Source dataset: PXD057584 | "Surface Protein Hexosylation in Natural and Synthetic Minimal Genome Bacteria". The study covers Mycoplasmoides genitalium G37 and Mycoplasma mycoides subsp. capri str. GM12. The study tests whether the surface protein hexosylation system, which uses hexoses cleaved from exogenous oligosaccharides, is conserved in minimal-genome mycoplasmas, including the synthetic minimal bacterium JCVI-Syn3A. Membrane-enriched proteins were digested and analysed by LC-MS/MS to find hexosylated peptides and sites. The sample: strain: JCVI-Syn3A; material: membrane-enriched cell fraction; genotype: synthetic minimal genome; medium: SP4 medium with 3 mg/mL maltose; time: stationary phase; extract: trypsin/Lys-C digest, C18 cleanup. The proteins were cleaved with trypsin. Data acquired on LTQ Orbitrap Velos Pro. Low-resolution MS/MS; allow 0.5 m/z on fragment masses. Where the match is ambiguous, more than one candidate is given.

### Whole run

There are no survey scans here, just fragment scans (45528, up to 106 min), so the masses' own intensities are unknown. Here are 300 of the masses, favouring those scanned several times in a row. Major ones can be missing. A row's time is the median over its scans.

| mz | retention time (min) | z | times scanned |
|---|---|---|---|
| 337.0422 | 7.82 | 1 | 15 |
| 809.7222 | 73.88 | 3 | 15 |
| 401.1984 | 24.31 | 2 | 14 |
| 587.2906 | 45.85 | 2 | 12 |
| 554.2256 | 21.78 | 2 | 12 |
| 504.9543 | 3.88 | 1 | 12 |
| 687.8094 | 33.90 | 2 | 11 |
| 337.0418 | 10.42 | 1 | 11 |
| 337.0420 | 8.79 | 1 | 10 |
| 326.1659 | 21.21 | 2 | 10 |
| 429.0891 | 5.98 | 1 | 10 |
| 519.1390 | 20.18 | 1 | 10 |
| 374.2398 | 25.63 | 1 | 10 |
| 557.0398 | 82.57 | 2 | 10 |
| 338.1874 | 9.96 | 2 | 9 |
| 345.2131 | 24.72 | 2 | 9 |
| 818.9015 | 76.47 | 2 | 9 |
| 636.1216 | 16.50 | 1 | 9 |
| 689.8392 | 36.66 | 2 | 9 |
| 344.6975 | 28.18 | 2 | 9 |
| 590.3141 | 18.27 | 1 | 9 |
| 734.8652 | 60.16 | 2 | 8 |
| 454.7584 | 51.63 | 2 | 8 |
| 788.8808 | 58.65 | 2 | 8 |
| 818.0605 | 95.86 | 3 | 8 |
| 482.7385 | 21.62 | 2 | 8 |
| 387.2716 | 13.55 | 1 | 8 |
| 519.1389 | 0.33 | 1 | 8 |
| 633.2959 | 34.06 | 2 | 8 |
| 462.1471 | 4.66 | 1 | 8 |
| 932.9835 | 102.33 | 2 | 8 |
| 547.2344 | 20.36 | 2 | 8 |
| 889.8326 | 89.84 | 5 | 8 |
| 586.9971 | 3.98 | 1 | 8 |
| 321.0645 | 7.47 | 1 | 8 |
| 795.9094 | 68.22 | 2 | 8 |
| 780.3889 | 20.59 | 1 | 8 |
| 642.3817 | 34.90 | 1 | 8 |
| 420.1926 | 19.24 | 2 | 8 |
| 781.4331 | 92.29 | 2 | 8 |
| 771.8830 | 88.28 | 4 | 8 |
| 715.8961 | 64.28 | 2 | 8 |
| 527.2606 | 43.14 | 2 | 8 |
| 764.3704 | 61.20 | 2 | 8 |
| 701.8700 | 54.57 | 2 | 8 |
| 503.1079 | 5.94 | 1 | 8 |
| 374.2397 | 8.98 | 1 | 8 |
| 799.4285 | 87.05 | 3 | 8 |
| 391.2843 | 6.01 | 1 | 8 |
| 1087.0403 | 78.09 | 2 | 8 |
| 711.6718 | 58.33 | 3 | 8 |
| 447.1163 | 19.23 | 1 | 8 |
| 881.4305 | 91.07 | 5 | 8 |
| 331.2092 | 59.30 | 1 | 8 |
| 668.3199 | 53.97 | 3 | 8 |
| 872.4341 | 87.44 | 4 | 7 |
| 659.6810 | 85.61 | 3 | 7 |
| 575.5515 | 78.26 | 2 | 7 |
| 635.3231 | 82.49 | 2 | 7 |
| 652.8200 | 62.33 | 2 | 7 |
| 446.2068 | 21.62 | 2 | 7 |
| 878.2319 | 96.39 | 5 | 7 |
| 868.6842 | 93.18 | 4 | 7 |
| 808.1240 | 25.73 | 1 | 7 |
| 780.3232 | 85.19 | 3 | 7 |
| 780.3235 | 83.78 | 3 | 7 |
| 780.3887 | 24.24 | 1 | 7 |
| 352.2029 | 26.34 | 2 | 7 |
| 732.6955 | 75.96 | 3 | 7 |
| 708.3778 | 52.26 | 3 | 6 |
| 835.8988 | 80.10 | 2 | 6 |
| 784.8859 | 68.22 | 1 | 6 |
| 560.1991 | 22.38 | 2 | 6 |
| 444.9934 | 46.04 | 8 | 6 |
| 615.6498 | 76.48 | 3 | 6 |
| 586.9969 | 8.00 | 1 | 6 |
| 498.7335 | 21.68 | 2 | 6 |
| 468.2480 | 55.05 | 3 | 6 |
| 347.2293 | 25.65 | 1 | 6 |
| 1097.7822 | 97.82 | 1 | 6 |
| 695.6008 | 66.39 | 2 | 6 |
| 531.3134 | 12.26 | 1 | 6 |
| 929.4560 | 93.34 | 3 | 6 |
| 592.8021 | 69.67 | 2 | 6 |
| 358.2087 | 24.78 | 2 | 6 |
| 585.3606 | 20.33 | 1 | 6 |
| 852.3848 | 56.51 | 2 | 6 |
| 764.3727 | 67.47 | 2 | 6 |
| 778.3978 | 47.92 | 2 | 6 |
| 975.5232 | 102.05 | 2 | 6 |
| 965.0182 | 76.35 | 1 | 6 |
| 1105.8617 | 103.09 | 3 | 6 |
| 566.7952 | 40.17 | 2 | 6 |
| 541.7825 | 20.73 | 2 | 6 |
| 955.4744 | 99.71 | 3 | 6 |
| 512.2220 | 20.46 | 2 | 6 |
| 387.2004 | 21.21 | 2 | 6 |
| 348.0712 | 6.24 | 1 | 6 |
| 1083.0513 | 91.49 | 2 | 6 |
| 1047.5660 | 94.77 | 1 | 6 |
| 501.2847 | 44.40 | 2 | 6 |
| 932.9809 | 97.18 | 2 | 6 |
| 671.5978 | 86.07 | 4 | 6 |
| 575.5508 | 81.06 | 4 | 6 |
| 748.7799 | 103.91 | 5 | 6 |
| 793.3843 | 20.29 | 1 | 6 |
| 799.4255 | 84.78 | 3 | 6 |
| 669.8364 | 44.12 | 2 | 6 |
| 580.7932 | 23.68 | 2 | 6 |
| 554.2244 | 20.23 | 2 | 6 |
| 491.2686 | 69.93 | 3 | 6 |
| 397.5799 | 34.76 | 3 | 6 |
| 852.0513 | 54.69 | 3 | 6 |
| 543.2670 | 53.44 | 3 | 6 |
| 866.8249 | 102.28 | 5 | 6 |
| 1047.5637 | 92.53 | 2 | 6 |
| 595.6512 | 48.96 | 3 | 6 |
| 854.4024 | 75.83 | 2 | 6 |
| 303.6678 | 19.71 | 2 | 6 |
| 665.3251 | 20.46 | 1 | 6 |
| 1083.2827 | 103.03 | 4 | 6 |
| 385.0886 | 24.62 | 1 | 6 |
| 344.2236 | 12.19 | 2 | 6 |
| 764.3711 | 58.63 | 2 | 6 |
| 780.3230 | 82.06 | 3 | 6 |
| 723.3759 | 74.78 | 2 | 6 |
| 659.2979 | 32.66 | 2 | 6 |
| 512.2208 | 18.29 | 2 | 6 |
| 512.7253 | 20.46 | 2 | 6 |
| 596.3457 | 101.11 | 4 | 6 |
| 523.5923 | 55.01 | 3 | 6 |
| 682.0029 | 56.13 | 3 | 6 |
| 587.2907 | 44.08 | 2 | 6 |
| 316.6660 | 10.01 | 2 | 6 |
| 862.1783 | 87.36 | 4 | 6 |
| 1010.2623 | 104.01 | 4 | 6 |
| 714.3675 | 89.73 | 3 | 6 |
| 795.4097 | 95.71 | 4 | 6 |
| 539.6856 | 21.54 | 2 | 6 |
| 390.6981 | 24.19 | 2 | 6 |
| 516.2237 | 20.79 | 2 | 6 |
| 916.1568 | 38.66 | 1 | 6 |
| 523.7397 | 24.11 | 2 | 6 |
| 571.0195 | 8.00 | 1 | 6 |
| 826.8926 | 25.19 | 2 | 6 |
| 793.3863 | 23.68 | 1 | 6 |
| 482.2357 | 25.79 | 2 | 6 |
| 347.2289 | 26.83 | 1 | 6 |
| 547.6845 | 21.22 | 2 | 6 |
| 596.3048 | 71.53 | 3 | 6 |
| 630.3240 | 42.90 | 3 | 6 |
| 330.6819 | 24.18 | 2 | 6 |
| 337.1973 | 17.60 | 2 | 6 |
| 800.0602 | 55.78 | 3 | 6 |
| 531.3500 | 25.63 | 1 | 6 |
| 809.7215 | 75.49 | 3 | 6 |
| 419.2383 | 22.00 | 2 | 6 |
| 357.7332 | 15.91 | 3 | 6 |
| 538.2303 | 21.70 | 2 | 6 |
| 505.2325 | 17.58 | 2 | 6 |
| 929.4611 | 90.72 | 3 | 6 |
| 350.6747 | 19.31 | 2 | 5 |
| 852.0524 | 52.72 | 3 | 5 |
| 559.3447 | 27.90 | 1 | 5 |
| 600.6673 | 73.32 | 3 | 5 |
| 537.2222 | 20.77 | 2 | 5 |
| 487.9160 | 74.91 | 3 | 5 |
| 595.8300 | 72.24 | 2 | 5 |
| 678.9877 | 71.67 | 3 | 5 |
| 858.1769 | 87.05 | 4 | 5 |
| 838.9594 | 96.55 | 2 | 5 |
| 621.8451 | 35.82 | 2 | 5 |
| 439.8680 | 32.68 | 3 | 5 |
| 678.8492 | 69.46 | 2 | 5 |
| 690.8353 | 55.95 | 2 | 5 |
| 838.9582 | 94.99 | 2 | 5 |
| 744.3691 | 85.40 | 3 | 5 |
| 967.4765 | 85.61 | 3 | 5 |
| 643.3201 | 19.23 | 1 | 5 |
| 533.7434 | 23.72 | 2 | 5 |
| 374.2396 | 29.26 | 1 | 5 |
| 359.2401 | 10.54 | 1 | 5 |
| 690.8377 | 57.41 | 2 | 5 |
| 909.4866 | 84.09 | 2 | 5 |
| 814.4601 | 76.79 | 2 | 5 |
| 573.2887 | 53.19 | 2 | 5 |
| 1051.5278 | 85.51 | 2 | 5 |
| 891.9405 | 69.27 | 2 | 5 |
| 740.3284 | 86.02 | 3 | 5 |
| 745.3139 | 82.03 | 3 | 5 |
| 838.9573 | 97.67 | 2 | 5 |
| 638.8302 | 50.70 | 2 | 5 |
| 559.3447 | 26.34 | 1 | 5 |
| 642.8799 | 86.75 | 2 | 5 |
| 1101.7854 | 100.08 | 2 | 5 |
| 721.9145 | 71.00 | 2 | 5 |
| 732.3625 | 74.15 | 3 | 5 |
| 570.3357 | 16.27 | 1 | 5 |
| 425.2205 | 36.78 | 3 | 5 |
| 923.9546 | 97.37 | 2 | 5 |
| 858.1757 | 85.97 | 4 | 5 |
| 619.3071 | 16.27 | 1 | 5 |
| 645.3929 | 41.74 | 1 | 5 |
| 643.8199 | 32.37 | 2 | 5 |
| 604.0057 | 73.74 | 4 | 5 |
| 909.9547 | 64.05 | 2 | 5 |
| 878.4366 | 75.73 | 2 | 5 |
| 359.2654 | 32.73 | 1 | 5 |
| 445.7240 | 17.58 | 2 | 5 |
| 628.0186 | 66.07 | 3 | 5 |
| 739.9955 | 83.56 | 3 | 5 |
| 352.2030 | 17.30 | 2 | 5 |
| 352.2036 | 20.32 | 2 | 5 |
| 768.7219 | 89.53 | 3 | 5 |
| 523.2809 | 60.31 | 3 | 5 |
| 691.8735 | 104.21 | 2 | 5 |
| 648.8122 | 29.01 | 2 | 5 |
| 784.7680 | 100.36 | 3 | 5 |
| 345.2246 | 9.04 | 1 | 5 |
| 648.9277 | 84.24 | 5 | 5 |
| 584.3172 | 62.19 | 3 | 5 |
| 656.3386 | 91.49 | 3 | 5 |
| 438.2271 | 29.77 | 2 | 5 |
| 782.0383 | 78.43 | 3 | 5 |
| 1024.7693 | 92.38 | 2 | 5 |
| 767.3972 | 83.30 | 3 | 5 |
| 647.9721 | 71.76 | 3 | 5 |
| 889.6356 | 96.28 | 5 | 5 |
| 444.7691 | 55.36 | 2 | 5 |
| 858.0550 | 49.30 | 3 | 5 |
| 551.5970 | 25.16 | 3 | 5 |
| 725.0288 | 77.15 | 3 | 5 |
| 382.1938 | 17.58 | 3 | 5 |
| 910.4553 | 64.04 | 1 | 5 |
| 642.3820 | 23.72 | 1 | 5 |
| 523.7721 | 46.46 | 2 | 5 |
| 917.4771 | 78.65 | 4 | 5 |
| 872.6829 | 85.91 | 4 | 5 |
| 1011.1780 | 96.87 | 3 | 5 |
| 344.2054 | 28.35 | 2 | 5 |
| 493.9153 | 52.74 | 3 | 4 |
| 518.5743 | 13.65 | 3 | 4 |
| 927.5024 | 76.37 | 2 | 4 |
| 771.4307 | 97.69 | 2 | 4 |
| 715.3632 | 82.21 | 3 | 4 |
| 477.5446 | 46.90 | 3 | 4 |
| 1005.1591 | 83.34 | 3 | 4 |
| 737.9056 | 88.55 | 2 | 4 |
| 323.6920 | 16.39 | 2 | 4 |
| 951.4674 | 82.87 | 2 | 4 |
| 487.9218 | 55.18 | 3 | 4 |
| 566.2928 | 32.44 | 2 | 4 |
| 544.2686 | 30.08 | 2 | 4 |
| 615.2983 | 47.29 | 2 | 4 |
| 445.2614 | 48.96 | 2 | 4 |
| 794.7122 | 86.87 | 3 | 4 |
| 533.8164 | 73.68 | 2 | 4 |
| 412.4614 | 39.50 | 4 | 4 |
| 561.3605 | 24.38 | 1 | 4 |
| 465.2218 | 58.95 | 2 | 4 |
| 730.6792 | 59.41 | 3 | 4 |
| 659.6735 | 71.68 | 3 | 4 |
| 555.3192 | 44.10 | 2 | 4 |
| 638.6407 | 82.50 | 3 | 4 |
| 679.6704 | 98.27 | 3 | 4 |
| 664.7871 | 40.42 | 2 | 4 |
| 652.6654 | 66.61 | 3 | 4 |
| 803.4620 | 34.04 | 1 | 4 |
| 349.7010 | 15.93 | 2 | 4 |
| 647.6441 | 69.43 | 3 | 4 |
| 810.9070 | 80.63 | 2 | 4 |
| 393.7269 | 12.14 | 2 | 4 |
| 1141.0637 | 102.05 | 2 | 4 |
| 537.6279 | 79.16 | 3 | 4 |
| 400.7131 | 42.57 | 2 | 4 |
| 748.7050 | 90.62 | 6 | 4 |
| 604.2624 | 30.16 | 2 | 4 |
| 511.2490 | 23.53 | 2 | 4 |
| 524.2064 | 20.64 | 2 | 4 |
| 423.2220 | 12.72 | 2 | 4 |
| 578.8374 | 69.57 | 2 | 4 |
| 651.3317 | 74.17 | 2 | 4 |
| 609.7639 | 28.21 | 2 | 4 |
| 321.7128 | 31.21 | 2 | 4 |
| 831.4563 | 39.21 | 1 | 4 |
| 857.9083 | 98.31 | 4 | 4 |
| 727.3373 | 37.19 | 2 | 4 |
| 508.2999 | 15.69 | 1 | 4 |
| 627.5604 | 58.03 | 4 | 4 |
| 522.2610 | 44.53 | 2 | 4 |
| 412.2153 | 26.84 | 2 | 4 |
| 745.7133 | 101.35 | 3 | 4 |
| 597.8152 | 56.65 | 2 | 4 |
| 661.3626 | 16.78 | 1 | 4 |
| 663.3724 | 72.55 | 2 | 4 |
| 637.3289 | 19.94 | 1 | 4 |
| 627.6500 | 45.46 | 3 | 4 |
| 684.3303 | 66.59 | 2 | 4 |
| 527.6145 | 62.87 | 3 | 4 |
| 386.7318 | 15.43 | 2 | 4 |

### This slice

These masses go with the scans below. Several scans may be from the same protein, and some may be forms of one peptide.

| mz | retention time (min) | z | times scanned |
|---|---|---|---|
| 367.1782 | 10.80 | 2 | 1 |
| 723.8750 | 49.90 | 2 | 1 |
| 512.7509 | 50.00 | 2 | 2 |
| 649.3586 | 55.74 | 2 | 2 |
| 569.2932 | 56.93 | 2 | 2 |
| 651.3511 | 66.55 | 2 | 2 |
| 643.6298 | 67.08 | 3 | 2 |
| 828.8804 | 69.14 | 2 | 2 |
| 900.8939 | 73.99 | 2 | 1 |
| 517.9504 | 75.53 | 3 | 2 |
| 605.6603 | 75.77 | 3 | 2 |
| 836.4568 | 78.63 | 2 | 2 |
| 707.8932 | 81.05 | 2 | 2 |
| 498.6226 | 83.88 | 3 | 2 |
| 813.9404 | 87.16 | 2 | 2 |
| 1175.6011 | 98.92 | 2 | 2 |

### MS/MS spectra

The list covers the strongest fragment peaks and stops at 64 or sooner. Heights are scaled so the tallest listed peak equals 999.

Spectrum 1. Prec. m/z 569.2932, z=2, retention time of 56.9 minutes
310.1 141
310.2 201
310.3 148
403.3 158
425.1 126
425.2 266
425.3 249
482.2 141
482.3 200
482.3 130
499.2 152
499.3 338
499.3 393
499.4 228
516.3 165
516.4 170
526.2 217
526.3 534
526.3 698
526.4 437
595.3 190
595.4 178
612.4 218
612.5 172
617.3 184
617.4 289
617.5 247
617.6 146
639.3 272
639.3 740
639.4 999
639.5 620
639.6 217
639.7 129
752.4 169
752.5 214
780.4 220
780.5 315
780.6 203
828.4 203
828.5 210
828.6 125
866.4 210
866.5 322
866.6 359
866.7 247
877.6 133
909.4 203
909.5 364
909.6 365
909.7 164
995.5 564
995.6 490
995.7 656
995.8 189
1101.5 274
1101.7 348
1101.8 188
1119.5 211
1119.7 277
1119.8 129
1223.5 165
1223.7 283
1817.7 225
Ion assignments:
* 403.3 = y3
* 516.4 = y4
* 617.4 = y5
* 780.5 = y6
* 909.6 = y7
* 499.4 = y4-NH3
Likeliest peptide: IDEYTLEVR, probability 85%; or anything else, probability 15%
Protein: DNA-directed RNA polymerase subunit beta (rpoB, Q6MRX6, Mycoplasma mycoides)

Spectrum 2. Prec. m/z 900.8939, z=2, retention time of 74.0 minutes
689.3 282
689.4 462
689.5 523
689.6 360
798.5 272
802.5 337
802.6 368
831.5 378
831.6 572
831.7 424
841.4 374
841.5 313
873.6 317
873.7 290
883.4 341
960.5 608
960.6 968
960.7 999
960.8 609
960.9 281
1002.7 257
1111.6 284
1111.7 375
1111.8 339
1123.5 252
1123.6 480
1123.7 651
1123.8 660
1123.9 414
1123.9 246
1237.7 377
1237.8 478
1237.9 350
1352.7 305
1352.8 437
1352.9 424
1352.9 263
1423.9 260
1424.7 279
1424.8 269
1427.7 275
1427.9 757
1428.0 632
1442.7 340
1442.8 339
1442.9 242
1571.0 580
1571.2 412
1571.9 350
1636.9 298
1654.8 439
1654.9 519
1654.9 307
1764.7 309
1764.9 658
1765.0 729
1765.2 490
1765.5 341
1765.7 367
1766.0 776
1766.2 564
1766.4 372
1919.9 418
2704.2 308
Ion assignments:
* 831.6 = y7
* 960.7 = y8
* 1123.8 = y9
* 1237.8 = y10
* 1352.8 = y11
* 1423.9 = y12
* 841.4 = b7
* 1442.7 = b12
* 1654.9 = b14
* 1424.7 = b12-H2O
* 1636.9 = b14-H2O
Likeliest peptide: N(deam)FDADNYEDDEILVK, probability 85%; or anything else, probability 15%
Protein: DNA-directed RNA polymerase subunit beta (rpoB, Q6MRX6, Mycoplasma mycoides)

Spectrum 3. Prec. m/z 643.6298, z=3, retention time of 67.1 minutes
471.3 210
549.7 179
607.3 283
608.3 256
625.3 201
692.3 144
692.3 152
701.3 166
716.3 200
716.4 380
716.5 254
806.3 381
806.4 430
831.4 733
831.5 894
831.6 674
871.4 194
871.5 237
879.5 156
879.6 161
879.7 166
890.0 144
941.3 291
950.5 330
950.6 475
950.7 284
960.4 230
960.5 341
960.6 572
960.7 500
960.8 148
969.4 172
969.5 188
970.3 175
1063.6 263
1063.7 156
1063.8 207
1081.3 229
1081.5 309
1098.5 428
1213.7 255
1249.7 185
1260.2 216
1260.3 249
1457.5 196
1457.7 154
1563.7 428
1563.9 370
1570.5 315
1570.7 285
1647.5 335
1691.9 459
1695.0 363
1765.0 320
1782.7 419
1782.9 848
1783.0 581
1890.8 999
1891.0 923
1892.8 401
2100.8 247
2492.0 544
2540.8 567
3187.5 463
Compared with scan 2, the neutral mass is about 128.09 Da heavier. The peaks in common include that scan's y7 and y8. Shifted by that mass: scan 2's b7 to 969.5 (b8 here), b12 to 1570.7 (b13 here), b14 to 1782.9 (b15 here).
Ion assignments:
* 716.4 = y6
* 831.5 = y7
* 960.6 = y8
* 692.3 = b6
* 806.4 = b7
* 969.5 = b8
* 1098.5 = b9
* 549.7 = b9++
* 1213.7 = b10
* 607.3 = b10++
* 1457.5 = b12
* 1570.7 = b13
* 1782.9 = b15
Likeliest peptide: KN(deam)FDADNYEDDEILVK, probability 80%; or KNFDADN(deam)YEDDEILVK, probability 15%
Too few site-determining ions to place the modification firmly.
Protein: DNA-directed RNA polymerase subunit beta (rpoB, Q6MRX6, Mycoplasma mycoides)

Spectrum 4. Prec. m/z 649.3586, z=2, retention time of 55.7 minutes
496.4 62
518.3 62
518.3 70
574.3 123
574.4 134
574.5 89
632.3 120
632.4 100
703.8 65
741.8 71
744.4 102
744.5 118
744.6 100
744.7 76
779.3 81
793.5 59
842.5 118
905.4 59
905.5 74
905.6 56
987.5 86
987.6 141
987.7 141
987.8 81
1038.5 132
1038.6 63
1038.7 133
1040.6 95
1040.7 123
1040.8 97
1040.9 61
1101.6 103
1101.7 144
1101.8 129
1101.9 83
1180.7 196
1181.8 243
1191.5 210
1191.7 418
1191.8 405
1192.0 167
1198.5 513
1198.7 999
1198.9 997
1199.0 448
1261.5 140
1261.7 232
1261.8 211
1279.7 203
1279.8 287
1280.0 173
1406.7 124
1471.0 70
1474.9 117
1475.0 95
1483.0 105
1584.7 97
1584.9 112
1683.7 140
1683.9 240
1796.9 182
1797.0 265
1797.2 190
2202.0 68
Ion assignments:
* 574.4 = y5
* 744.5 = y7
* 987.6 = y10
* 1101.7 = y11
* 1198.7 = y12
* 1038.7 = b11
* 1180.7 = y12-H2O
Likeliest peptide: VPNGGEGIVQSIK, probability 90%
Protein: DNA-directed RNA polymerase subunit beta (rpoB, Q6MRX6, Mycoplasma mycoides)

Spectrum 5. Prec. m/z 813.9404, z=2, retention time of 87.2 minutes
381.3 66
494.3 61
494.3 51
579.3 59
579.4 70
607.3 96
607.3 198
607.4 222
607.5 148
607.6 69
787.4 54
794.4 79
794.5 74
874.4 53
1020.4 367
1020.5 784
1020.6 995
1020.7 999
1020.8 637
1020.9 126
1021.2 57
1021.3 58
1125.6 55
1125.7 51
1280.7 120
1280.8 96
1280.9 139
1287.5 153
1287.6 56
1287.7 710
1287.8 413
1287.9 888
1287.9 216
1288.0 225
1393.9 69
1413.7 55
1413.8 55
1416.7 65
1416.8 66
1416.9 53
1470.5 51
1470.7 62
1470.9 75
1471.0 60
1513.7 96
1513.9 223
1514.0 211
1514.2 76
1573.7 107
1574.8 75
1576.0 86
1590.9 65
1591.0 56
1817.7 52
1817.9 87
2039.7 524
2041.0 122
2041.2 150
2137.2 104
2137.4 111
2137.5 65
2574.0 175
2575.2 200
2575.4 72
Ion assignments:
* 794.4 = y7
* 1020.7 = y9
* 1287.9 = y12
* 1416.8 = y13
* 1513.9 = y14
* 494.3 = b5
* 607.4 = b6
* 1280.9 = b12
* 1393.9 = b13
* 579.4 = a6
Likeliest peptide: IPEPGIPESFNVLSK, probability 90%
Protein: DNA-directed RNA polymerase subunit beta (rpoB, Q6MRX6, Mycoplasma mycoides)

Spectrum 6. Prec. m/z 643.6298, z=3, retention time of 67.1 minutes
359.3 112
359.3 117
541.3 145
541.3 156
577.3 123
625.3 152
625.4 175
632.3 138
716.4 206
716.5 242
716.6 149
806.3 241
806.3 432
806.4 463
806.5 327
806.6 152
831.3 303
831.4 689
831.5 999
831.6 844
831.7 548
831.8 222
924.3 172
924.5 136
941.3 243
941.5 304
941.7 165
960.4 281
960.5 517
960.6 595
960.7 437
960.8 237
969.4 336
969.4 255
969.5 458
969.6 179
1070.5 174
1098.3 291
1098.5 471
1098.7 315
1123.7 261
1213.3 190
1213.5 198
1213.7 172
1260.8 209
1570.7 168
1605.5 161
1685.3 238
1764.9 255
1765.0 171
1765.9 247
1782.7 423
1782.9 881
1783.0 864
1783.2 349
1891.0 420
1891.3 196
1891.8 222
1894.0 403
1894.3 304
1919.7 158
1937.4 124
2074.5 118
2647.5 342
Against scan 2, this peptide measures about 128.09 Da heavier. The peaks in common include that scan's y7, y8 and y9. Shifted by that mass: scan 2's b7 to 969.5 (b8 here), b12 to 1570.7 (b13 here), b14 to 1782.9 (b15 here).
Ion assignments:
* 359.3 = y3
* 716.5 = y6
* 831.5 = y7
* 960.6 = y8
* 1123.7 = y9
* 577.3 = b5
* 806.4 = b7
* 969.5 = b8
* 1098.5 = b9
* 1213.5 = b10
* 1570.7 = b13
* 1782.9 = b15
* 1764.9 = b15-H2O
Likeliest peptide: KN(deam)FDADNYEDDEILVK, probability 75%; or KNFDADN(deam)YEDDEILVK, probability 20%
Too few site-determining ions to place the modification firmly.
Protein: DNA-directed RNA polymerase subunit beta (rpoB, Q6MRX6, Mycoplasma mycoides)

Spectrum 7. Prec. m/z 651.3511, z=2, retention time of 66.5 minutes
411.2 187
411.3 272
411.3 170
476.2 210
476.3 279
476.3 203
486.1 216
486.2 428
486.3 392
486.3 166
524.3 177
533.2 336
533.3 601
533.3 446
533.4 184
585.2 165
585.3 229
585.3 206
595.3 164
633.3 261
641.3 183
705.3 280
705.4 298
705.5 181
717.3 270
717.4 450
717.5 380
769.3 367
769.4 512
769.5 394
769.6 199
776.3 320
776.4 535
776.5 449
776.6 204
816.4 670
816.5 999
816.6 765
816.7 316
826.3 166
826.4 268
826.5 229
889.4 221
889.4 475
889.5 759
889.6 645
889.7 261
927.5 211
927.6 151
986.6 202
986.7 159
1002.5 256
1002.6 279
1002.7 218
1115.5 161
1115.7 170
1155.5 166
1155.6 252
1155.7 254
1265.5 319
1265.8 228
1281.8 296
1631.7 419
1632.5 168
Ion assignments:
* 476.3 = y4
* 533.3 = y5
* 717.4 = y7
* 816.5 = y8
* 986.6 = y10
* 1115.7 = y11
* 486.2 = b5
* 585.3 = b6
* 769.4 = b8
* 826.4 = b9
* 927.5 = b10
* 1155.7 = b12
Likeliest peptide: DAEGIVAIGTEVK, probability 99%
Protein: DNA-directed RNA polymerase subunit beta (rpoB, Q6MRX6, Mycoplasma mycoides)

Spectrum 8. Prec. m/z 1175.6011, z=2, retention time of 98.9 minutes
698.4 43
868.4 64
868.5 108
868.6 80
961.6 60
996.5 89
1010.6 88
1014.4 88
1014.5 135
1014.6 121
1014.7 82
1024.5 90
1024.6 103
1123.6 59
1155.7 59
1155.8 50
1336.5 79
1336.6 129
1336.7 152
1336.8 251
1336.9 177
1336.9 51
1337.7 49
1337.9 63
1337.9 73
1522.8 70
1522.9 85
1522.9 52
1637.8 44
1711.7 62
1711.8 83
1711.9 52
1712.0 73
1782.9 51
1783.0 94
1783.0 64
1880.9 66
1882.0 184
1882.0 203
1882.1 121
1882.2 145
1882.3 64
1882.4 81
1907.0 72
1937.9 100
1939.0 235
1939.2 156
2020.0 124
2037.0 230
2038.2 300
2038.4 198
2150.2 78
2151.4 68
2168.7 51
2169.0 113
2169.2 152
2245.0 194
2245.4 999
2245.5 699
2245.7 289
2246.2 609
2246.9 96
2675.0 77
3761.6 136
Ion assignments:
* 1336.8 = y12
* 1522.9 = y14
* 2037.0 = y19
* 2150.2 = y20
* 1014.5 = b10
* 1711.8 = b16
* 1783.0 = b17
* 1882.0 = b18
* 1939.0 = b19
* 2038.4 = b20
* 2169.2 = b21
* 1907.0 = y18-NH3
* 868.5 = b9-NH3
* 996.5 = b10-H2O
* 2020.0 = y19-NH3 or b20-H2O
Likeliest peptide: VTLIDGQTGEPFDKPIAVGVMY, probability 90%
Protein: DNA-directed RNA polymerase subunit beta (rpoB, Q6MRX6, Mycoplasma mycoides)

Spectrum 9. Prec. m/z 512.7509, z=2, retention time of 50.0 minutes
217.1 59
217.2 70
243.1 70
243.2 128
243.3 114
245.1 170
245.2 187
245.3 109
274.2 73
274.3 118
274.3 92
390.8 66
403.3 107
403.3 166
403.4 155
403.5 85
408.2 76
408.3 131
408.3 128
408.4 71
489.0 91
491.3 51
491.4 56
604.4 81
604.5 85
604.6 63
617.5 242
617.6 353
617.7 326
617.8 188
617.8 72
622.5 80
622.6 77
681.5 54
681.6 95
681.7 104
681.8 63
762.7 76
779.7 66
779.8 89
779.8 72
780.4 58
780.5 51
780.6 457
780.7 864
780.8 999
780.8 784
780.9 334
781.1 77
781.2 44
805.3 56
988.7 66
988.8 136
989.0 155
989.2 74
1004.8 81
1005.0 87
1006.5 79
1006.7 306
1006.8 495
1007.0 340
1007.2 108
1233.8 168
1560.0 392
Ion assignments: none made
Likeliest peptide: none found

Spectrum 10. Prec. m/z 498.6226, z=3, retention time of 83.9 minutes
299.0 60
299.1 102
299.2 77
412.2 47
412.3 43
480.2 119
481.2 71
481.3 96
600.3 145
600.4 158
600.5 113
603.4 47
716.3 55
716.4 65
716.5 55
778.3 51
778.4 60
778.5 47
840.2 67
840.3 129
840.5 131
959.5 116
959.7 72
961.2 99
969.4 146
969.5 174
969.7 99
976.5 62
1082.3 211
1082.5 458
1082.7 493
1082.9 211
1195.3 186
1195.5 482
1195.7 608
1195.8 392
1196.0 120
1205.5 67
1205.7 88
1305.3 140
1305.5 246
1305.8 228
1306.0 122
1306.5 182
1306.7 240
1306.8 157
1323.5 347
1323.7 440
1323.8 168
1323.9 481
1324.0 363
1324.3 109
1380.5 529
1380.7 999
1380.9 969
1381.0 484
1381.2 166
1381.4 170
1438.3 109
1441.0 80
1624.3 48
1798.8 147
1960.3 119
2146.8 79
Ion assignments:
* 840.5 = y8
* 969.5 = y9
* 1082.7 = y10
* 1195.7 = y11
* 1323.9 = y12
* 1380.7 = y13
* 299.1 = b3
* 412.2 = b4
* 1205.7 = b11
* 603.4 = b11++
* 1305.8 = y12-H2O
Likeliest peptide: IGQILEIHLGMAAK, probability 90%
Protein: DNA-directed RNA polymerase subunit beta (rpoB, Q6MRX6, Mycoplasma mycoides)

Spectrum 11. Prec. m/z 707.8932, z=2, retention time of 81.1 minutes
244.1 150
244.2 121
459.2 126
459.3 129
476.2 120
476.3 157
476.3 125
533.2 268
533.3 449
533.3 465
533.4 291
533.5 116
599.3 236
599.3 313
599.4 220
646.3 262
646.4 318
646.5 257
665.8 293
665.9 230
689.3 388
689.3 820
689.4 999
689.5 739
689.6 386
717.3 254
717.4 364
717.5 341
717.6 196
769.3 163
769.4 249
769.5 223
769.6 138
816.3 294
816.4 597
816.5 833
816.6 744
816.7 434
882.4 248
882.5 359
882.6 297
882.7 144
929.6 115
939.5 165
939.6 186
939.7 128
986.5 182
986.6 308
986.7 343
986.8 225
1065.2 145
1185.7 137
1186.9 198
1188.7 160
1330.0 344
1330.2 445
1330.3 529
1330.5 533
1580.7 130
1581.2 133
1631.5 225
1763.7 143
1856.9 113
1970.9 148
Relative to scan 7, the neutral mass is about 113.08 Da heavier. The peaks in common include scan 7's y4, y5, y7, y8 and y10. Shifted by that mass: scan 7's b5 to 599.3 (b6 here), b8 to 882.5 (b9 here), b9 to 939.6 (b10 here).
Ion assignments:
* 476.3 = y4
* 533.3 = y5
* 646.4 = y6
* 717.4 = y7
* 816.5 = y8
* 929.6 = y9
* 986.7 = y10
* 1186.9 = y12
* 599.3 = b6
* 769.4 = b8
* 882.5 = b9
* 939.6 = b10
* 459.3 = y4-NH3
Likeliest peptide: LDAEGIVAIGTEVK, probability 99%
Protein: DNA-directed RNA polymerase subunit beta (rpoB, Q6MRX6, Mycoplasma mycoides)

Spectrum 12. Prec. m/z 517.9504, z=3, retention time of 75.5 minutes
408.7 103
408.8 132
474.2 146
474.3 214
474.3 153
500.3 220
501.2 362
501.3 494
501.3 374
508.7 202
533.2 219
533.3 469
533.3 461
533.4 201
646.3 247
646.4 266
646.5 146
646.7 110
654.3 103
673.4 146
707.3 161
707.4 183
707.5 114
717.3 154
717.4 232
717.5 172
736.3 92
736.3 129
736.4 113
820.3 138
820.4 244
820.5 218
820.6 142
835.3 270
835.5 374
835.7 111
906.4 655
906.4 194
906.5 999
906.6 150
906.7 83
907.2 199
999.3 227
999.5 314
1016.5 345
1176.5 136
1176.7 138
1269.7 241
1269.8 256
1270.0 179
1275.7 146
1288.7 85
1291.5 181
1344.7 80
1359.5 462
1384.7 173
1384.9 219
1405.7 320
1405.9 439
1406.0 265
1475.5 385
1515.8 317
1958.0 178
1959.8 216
Against scan 11, the neutral mass is about 137.06 Da heavier. Recurring here: scan 11's y5, y6 and y7. Moved by the same mass: scan 11's b6 to 736.3 (b7 here), b8 to 906.5 (b9 here).
Ion assignments:
* 533.3 = y5
* 646.4 = y6
* 717.4 = y7
* 408.8 = y8++
* 736.3 = b7
* 835.5 = b8
* 906.5 = b9
* 1405.9 = b14
* 501.3 = b10-H2O++
* 1288.7 = b13-H2O
Likeliest peptide: HLDAEGIVAIGTEVK, probability 90%
Protein: DNA-directed RNA polymerase subunit beta (rpoB, Q6MRX6, Mycoplasma mycoides)

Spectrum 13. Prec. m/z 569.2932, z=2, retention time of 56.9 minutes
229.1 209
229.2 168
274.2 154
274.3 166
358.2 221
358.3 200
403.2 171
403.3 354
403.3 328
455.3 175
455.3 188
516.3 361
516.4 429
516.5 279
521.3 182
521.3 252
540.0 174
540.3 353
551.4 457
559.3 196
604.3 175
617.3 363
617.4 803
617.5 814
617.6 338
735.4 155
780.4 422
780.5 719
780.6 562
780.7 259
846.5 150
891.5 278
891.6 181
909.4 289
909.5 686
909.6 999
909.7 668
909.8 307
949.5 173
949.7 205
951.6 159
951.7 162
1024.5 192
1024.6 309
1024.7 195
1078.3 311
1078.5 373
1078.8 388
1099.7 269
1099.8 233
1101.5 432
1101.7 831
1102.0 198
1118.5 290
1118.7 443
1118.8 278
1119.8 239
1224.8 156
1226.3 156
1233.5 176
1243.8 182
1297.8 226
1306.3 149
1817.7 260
The same precursor as scan 1 and at about the same time. Shared peaks include scan 1's y3, y4, y5, y6 and y7.
Ion assignments:
* 274.3 = y2
* 403.3 = y3
* 516.4 = y4
* 617.5 = y5
* 780.5 = y6
* 909.6 = y7
* 455.3 = y7++
* 1024.6 = y8
* 229.1 = b2
* 358.2 = b3
* 521.3 = b4
* 735.4 = b6
* 891.5 = y7-H2O
* 604.3 = b5-H2O
* 846.5 = b7-H2O
Likeliest peptide: IDEYTLEVR, probability 90%
Protein: DNA-directed RNA polymerase subunit beta (rpoB, Q6MRX6, Mycoplasma mycoides)

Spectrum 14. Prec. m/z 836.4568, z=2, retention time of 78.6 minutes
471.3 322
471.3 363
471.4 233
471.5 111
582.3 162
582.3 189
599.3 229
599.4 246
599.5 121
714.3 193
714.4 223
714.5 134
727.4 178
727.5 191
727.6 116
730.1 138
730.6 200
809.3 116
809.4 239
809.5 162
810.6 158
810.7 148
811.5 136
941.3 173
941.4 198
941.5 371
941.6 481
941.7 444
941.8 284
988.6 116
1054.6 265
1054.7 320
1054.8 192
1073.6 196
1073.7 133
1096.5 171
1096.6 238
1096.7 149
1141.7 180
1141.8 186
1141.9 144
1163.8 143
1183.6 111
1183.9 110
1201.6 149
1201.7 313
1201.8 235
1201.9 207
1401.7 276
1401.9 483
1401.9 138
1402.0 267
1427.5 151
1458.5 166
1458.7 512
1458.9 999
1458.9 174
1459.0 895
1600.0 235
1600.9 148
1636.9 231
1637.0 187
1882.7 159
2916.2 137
Ion assignments:
* 471.3 = y5
* 599.4 = y6
* 727.5 = y7
* 941.6 = y9
* 1054.7 = y10
* 1141.8 = y11
* 1401.9 = y13
* 1458.9 = y14
* 730.1 = y14++
* 1073.6 = b10
* 1201.7 = b11
* 582.3 = y6-NH3
* 714.4 = b7-NH3
* 1183.6 = b11-H2O
Likeliest peptide: NVGPYSLITQQPLGGK, probability 99%
Protein: DNA-directed RNA polymerase subunit beta (rpoB, Q6MRX6, Mycoplasma mycoides)

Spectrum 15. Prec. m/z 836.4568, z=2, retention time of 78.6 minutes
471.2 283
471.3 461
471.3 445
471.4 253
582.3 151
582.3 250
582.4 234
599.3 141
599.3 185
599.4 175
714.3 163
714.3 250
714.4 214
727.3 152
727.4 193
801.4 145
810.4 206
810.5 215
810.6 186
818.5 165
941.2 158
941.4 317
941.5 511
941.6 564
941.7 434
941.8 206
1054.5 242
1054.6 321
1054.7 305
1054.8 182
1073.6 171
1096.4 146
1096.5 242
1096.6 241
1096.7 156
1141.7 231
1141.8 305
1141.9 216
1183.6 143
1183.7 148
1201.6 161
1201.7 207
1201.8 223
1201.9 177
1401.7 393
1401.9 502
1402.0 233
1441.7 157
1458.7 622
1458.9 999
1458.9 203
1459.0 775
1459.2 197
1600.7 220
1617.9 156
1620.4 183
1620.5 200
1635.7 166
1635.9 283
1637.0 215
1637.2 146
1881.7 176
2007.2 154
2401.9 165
Same precursor as scan 14 and at about the same time. The peaks in common include that scan's y5, y6, y7, y9, y10, y11, y13 and y14.
Ion assignments:
* 471.3 = y5
* 599.3 = y6
* 727.4 = y7
* 941.6 = y9
* 1054.6 = y10
* 1141.8 = y11
* 1401.9 = y13
* 1458.9 = y14
* 1073.6 = b10
* 1201.8 = b11
* 582.3 = y6-NH3
* 810.5 = y8-H2O
* 714.3 = b7-NH3
* 1183.7 = b11-H2O
Likeliest peptide: NVGPYSLITQQPLGGK, probability 99%
Protein: DNA-directed RNA polymerase subunit beta (rpoB, Q6MRX6, Mycoplasma mycoides)

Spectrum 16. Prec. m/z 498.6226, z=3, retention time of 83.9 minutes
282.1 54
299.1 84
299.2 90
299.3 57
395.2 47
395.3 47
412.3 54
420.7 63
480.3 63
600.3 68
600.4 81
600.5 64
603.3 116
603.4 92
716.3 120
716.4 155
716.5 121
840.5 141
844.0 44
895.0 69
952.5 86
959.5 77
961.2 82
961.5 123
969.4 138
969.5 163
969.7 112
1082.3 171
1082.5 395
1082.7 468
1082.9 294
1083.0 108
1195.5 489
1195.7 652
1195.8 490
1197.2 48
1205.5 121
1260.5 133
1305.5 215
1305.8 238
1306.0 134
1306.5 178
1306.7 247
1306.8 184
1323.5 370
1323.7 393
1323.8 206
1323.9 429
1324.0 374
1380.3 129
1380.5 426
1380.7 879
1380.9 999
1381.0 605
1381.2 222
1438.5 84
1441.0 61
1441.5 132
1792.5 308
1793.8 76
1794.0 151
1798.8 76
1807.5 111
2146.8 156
The same precursor as scan 10 and at about the same time. Shared peaks include scan 10's b11, b11++, y8, y9, y10, y11, y12 and y13.
Ion assignments:
* 840.5 = y8
* 420.7 = y8++
* 969.5 = y9
* 1082.7 = y10
* 1195.7 = y11
* 1323.9 = y12
* 1380.9 = y13
* 299.2 = b3
* 412.3 = b4
* 1205.5 = b11
* 603.3 = b11++
* 952.5 = y9-NH3
* 1305.8 = y12-H2O
* 1306.7 = y12-NH3
* 282.1 = b3-NH3
* 395.3 = b4-NH3
Likeliest peptide: IGQILEIHLGMAAK, probability 98%
Protein: DNA-directed RNA polymerase subunit beta (rpoB, Q6MRX6, Mycoplasma mycoides)

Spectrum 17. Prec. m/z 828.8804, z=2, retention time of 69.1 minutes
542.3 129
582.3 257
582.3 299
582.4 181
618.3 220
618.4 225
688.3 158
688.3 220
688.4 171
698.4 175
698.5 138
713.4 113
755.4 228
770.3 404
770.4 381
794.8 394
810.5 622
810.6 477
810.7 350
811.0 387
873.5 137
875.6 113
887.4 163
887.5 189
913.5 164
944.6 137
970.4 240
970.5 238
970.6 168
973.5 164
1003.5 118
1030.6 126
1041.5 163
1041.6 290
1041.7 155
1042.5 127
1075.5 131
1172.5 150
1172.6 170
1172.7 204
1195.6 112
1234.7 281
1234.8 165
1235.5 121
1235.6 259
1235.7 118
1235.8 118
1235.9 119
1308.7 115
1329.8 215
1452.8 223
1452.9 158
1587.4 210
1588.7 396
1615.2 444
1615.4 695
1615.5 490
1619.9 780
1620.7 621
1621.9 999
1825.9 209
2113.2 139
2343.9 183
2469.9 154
Ion assignments:
* 582.3 = y5
* 713.4 = y6
* 770.3 = y7
* 970.4 = y9
* 1041.6 = y10
* 1172.7 = y11
* 887.5 = b8
* 944.6 = b9
* 1075.5 = b10
Likeliest peptide: LEEIMAEAGMTNYGK, probability 65%; or anything else, probability 35%
Protein: DNA-directed RNA polymerase subunit beta (rpoB, Q6MRX6, Mycoplasma mycoides), if the peptide is right

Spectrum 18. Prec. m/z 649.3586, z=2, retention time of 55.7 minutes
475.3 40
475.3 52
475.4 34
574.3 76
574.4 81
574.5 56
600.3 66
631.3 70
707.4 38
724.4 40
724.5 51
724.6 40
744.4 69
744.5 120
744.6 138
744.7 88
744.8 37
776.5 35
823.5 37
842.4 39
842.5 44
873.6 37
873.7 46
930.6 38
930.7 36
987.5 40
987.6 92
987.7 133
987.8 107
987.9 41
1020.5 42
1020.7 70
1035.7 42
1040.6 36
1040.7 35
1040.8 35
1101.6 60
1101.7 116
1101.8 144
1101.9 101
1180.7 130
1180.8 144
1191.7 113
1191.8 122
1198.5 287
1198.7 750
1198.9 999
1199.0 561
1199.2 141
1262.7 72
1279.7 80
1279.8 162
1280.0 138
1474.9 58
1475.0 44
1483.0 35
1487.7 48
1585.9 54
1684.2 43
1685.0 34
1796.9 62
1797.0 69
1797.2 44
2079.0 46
Same precursor as scan 4 and at about the same time. Shared peaks include that scan's y5, y7, y10, y11 and y12.
Ion assignments:
* 475.3 = y4
* 574.4 = y5
* 744.6 = y7
* 873.7 = y8
* 930.6 = y9
* 987.7 = y10
* 1101.8 = y11
* 1198.9 = y12
* 724.5 = b8
* 823.5 = b9
* 1180.8 = y12-H2O
* 707.4 = b8-NH3
* 1020.7 = b11-H2O
Likeliest peptide: VPNGGEGIVQSIK, probability 99%
Protein: DNA-directed RNA polymerase subunit beta (rpoB, Q6MRX6, Mycoplasma mycoides)

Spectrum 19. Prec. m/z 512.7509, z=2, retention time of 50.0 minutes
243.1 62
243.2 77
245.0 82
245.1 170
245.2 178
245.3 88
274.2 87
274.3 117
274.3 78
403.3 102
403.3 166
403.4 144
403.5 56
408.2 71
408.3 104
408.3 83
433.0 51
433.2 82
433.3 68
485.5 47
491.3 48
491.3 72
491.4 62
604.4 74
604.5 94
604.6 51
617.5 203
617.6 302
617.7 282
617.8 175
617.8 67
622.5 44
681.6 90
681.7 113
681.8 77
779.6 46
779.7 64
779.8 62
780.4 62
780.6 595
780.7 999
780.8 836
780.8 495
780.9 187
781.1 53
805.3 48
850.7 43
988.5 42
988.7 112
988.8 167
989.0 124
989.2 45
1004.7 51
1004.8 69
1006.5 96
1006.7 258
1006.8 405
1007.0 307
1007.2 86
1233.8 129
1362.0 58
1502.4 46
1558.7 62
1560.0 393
Relative to scan 1, this peptide measures about 113.08 Da lighter. Shared peaks include scan 1's y3, y5 and y6.
Ion assignments:
* 274.3 = y2
* 403.3 = y3
* 617.6 = y5
* 780.7 = y6
* 245.2 = b2
* 408.3 = b3
* 622.5 = b5
* 850.7 = b7
* 491.3 = b4-H2O
* 604.5 = b5-H2O
Likeliest peptide: DEYTLEVR, probability 55%; or anything else, probability 45%
Protein: DNA-directed RNA polymerase subunit beta (rpoB, Q6MRX6, Mycoplasma mycoides), if the peptide is right

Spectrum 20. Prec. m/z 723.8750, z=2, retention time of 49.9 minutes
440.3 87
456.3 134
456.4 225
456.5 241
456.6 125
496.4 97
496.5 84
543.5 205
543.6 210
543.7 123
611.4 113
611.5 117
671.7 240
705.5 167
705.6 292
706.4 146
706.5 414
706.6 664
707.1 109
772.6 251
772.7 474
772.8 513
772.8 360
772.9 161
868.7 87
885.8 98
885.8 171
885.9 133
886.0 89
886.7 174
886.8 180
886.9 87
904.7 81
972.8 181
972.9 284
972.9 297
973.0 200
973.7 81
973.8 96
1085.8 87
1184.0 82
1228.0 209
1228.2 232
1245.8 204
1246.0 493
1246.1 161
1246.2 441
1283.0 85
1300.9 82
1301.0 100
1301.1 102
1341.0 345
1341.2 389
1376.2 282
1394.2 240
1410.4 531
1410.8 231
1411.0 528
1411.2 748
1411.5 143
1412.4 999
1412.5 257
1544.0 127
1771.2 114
Ion assignments:
* 456.5 = y4
* 543.6 = y5
* 671.7 = y6
* 772.8 = y7
* 885.8 = y8
* 972.9 = y9
* 1246.0 = y12
* 904.7 = b9
* 1301.0 = b13
* 868.7 = y8-NH3
* 886.8 = b9-H2O
* 1283.0 = b13-H2O
Likeliest peptide: SNN(deam)GTSLTQSPIVK, probability 80%; or SN(deam)NGTSLTQSPIVK, probability 5%; or anything else, probability 15%
Too few site-determining ions to place the modification firmly.
Protein: DNA-directed RNA polymerase subunit beta (rpoB, Q6MRX6, Mycoplasma mycoides)

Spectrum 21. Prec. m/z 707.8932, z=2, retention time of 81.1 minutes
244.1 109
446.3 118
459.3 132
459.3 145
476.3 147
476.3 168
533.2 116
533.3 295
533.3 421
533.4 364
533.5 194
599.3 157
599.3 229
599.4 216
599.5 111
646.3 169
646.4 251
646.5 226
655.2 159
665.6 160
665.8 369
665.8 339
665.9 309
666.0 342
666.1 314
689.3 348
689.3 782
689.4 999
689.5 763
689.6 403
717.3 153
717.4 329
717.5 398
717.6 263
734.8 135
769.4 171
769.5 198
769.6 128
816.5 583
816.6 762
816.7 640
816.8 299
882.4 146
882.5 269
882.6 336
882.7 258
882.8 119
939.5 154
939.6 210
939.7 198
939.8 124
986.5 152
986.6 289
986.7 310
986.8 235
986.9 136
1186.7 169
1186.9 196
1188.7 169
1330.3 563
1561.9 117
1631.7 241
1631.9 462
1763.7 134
The same precursor as scan 11 and at about the same time. Shared peaks include scan 11's b10, y4, y5, y6, y7, y8, y10 and y12.
Ion assignments:
* 476.3 = y4
* 533.3 = y5
* 646.4 = y6
* 717.5 = y7
* 816.6 = y8
* 986.7 = y10
* 1186.9 = y12
* 599.3 = b6
* 769.5 = b8
* 882.6 = b9
* 939.6 = b10
* 459.3 = y4-NH3
Likeliest peptide: LDAEGIVAIGTEVK, probability 90%
Protein: DNA-directed RNA polymerase subunit beta (rpoB, Q6MRX6, Mycoplasma mycoides)

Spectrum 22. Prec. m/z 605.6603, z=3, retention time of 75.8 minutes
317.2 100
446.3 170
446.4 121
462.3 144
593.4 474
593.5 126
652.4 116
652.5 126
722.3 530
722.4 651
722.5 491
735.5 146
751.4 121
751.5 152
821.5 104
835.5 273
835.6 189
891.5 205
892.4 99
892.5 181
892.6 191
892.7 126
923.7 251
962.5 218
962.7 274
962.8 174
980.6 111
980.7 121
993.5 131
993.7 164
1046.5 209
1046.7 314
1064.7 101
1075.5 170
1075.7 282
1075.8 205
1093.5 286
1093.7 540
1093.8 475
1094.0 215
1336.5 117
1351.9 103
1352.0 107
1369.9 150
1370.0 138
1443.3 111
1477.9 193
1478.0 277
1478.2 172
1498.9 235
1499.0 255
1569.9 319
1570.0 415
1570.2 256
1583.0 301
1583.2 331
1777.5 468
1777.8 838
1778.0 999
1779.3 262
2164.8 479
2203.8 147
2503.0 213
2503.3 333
Ion assignments:
* 317.2 = y3
* 446.3 = y4
* 593.4 = y5
* 722.4 = y6
* 835.5 = y7
* 993.7 = y9
* 1064.7 = y10
* 652.5 = b6
* 751.5 = b7
* 923.7 = b9
* 462.3 = b9++
* 980.7 = b10
* 1093.7 = b11
* 1369.9 = b13
* 1499.0 = b14
* 1570.0 = b15
* 962.7 = b10-H2O
* 1075.7 = b11-H2O
* 1351.9 = b13-H2O
Likeliest peptide: KPESPIVATGIEFEAAR, probability 99%
Protein: DNA-directed RNA polymerase subunit beta (rpoB, Q6MRX6, Mycoplasma mycoides)

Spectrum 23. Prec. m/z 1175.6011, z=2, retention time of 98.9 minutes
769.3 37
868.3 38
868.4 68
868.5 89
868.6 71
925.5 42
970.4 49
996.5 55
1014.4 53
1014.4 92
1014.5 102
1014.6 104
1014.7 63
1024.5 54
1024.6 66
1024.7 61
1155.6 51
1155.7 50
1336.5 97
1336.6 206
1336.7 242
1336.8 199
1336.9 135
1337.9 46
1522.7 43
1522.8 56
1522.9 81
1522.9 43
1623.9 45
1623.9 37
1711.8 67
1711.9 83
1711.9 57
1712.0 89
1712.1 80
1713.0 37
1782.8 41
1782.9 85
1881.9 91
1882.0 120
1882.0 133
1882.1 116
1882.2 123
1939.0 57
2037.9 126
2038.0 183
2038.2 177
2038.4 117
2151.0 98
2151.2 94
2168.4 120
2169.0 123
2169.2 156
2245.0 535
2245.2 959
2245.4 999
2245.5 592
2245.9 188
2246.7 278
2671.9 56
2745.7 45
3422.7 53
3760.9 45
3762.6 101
Same precursor as scan 8 and at about the same time. Recurring here: scan 8's b16, b17, b18, b19, b20, b21, y12 and y14.
Ion assignments:
* 1336.7 = y12
* 1522.9 = y14
* 1623.9 = y15
* 1014.6 = b10
* 1712.0 = b16
* 1782.9 = b17
* 1882.0 = b18
* 1939.0 = b19
* 2038.0 = b20
* 2169.0 = b21
* 868.5 = b9-NH3
* 996.5 = b10-H2O
* 2151.0 = b21-H2O
Likeliest peptide: VTLIDGQTGEPFDKPIAVGVMY, probability 90%
Protein: DNA-directed RNA polymerase subunit beta (rpoB, Q6MRX6, Mycoplasma mycoides)

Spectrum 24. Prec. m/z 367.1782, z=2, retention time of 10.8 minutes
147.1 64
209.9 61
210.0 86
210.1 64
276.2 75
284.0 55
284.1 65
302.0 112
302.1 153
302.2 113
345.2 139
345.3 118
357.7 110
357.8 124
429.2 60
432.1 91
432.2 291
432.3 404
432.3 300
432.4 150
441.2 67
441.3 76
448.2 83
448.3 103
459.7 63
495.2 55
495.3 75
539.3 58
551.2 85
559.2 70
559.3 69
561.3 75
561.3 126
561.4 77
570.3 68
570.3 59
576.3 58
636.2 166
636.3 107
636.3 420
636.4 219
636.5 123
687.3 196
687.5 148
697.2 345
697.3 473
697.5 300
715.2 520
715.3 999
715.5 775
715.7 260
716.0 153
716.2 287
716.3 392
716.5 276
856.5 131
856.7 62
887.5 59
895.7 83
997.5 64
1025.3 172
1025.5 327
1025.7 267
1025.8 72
Ion assignments:
* 345.2 = y3
* 432.3 = y4
* 561.3 = y5
* 302.1 = b3
* 559.2 = b6
* 284.1 = b3-H2O
Likeliest peptide: DGESGIR, probability 75%; or anything else, probability 25%
Protein: DNA-directed RNA polymerase subunit beta (rpoB, Q6MRX6, Mycoplasma mycoides), if the peptide is right

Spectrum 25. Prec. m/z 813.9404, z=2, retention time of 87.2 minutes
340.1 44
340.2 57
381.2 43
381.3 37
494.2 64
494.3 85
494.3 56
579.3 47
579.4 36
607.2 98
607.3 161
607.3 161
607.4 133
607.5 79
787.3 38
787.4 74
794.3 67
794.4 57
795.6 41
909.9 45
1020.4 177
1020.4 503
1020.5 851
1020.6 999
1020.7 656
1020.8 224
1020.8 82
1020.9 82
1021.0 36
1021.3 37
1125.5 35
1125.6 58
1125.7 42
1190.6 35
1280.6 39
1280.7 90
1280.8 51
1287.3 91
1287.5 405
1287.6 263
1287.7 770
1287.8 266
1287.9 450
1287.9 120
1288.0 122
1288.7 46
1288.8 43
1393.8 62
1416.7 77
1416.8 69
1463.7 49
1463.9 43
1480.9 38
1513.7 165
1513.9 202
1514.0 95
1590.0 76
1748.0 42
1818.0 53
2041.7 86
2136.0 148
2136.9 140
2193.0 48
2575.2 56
Same precursor as scan 5 and at about the same time. Shared peaks include scan 5's b6, b12, b13, y7, y9, y12, y13 and y14.
Ion assignments:
* 794.3 = y7
* 1020.6 = y9
* 1190.6 = y11
* 1287.7 = y12
* 1416.7 = y13
* 1513.9 = y14
* 340.2 = b3
* 494.3 = b5
* 607.3 = b6
* 1280.7 = b12
* 1393.8 = b13
* 1480.9 = b14
* 1463.7 = b14-NH3
* 579.3 = a6
Likeliest peptide: IPEPGIPESFNVLSK, probability 99%
Protein: DNA-directed RNA polymerase subunit beta (rpoB, Q6MRX6, Mycoplasma mycoides)

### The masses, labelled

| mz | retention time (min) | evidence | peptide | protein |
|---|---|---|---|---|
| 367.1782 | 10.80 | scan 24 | DGESGIR (uncertain) | rpoB, if the peptide is right |
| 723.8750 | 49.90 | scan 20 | SNN(deam)GTSLTQSPIVK (site uncertain) | rpoB |
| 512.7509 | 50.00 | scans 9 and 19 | DEYTLEVR (uncertain) | rpoB, if the peptide is right |
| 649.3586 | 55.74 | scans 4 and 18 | VPNGGEGIVQSIK | rpoB |
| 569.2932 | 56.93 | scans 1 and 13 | IDEYTLEVR | rpoB |
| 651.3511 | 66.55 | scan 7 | DAEGIVAIGTEVK | rpoB |
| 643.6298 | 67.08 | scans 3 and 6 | KN(deam)FDADNYEDDEILVK (site uncertain) | rpoB |
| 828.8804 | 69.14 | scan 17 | LEEIMAEAGMTNYGK (uncertain) | rpoB, if the peptide is right |
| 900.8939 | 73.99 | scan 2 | N(deam)FDADNYEDDEILVK | rpoB |
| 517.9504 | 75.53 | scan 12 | HLDAEGIVAIGTEVK | rpoB |
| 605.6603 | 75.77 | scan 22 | KPESPIVATGIEFEAAR | rpoB |
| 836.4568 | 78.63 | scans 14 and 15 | NVGPYSLITQQPLGGK | rpoB |
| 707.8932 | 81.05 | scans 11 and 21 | LDAEGIVAIGTEVK | rpoB |
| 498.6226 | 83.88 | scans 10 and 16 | IGQILEIHLGMAAK | rpoB |
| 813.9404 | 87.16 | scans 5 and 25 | IPEPGIPESFNVLSK | rpoB |
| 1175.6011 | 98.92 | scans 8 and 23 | VTLIDGQTGEPFDKPIAVGVMY | rpoB |

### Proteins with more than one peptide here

- Scans 1, 2, 3, 4, 5, 6, 7, 8, 10, 11, 12, 13, 14, 15, 16, 18, 20, 21, 22, 23 and 25: 13 peptides of DNA-directed RNA polymerase subunit beta (rpoB, Q6MRX6, Mycoplasma mycoides). These scans cover residues 732-748, 789-802, 863-871, 894-908, 950-962, 1044-1057, 1091-1112, 1128-1143, 1195-1209 and 1236-1251 of its 1291 residues. Scans 17, 19 and 24 may belong here too.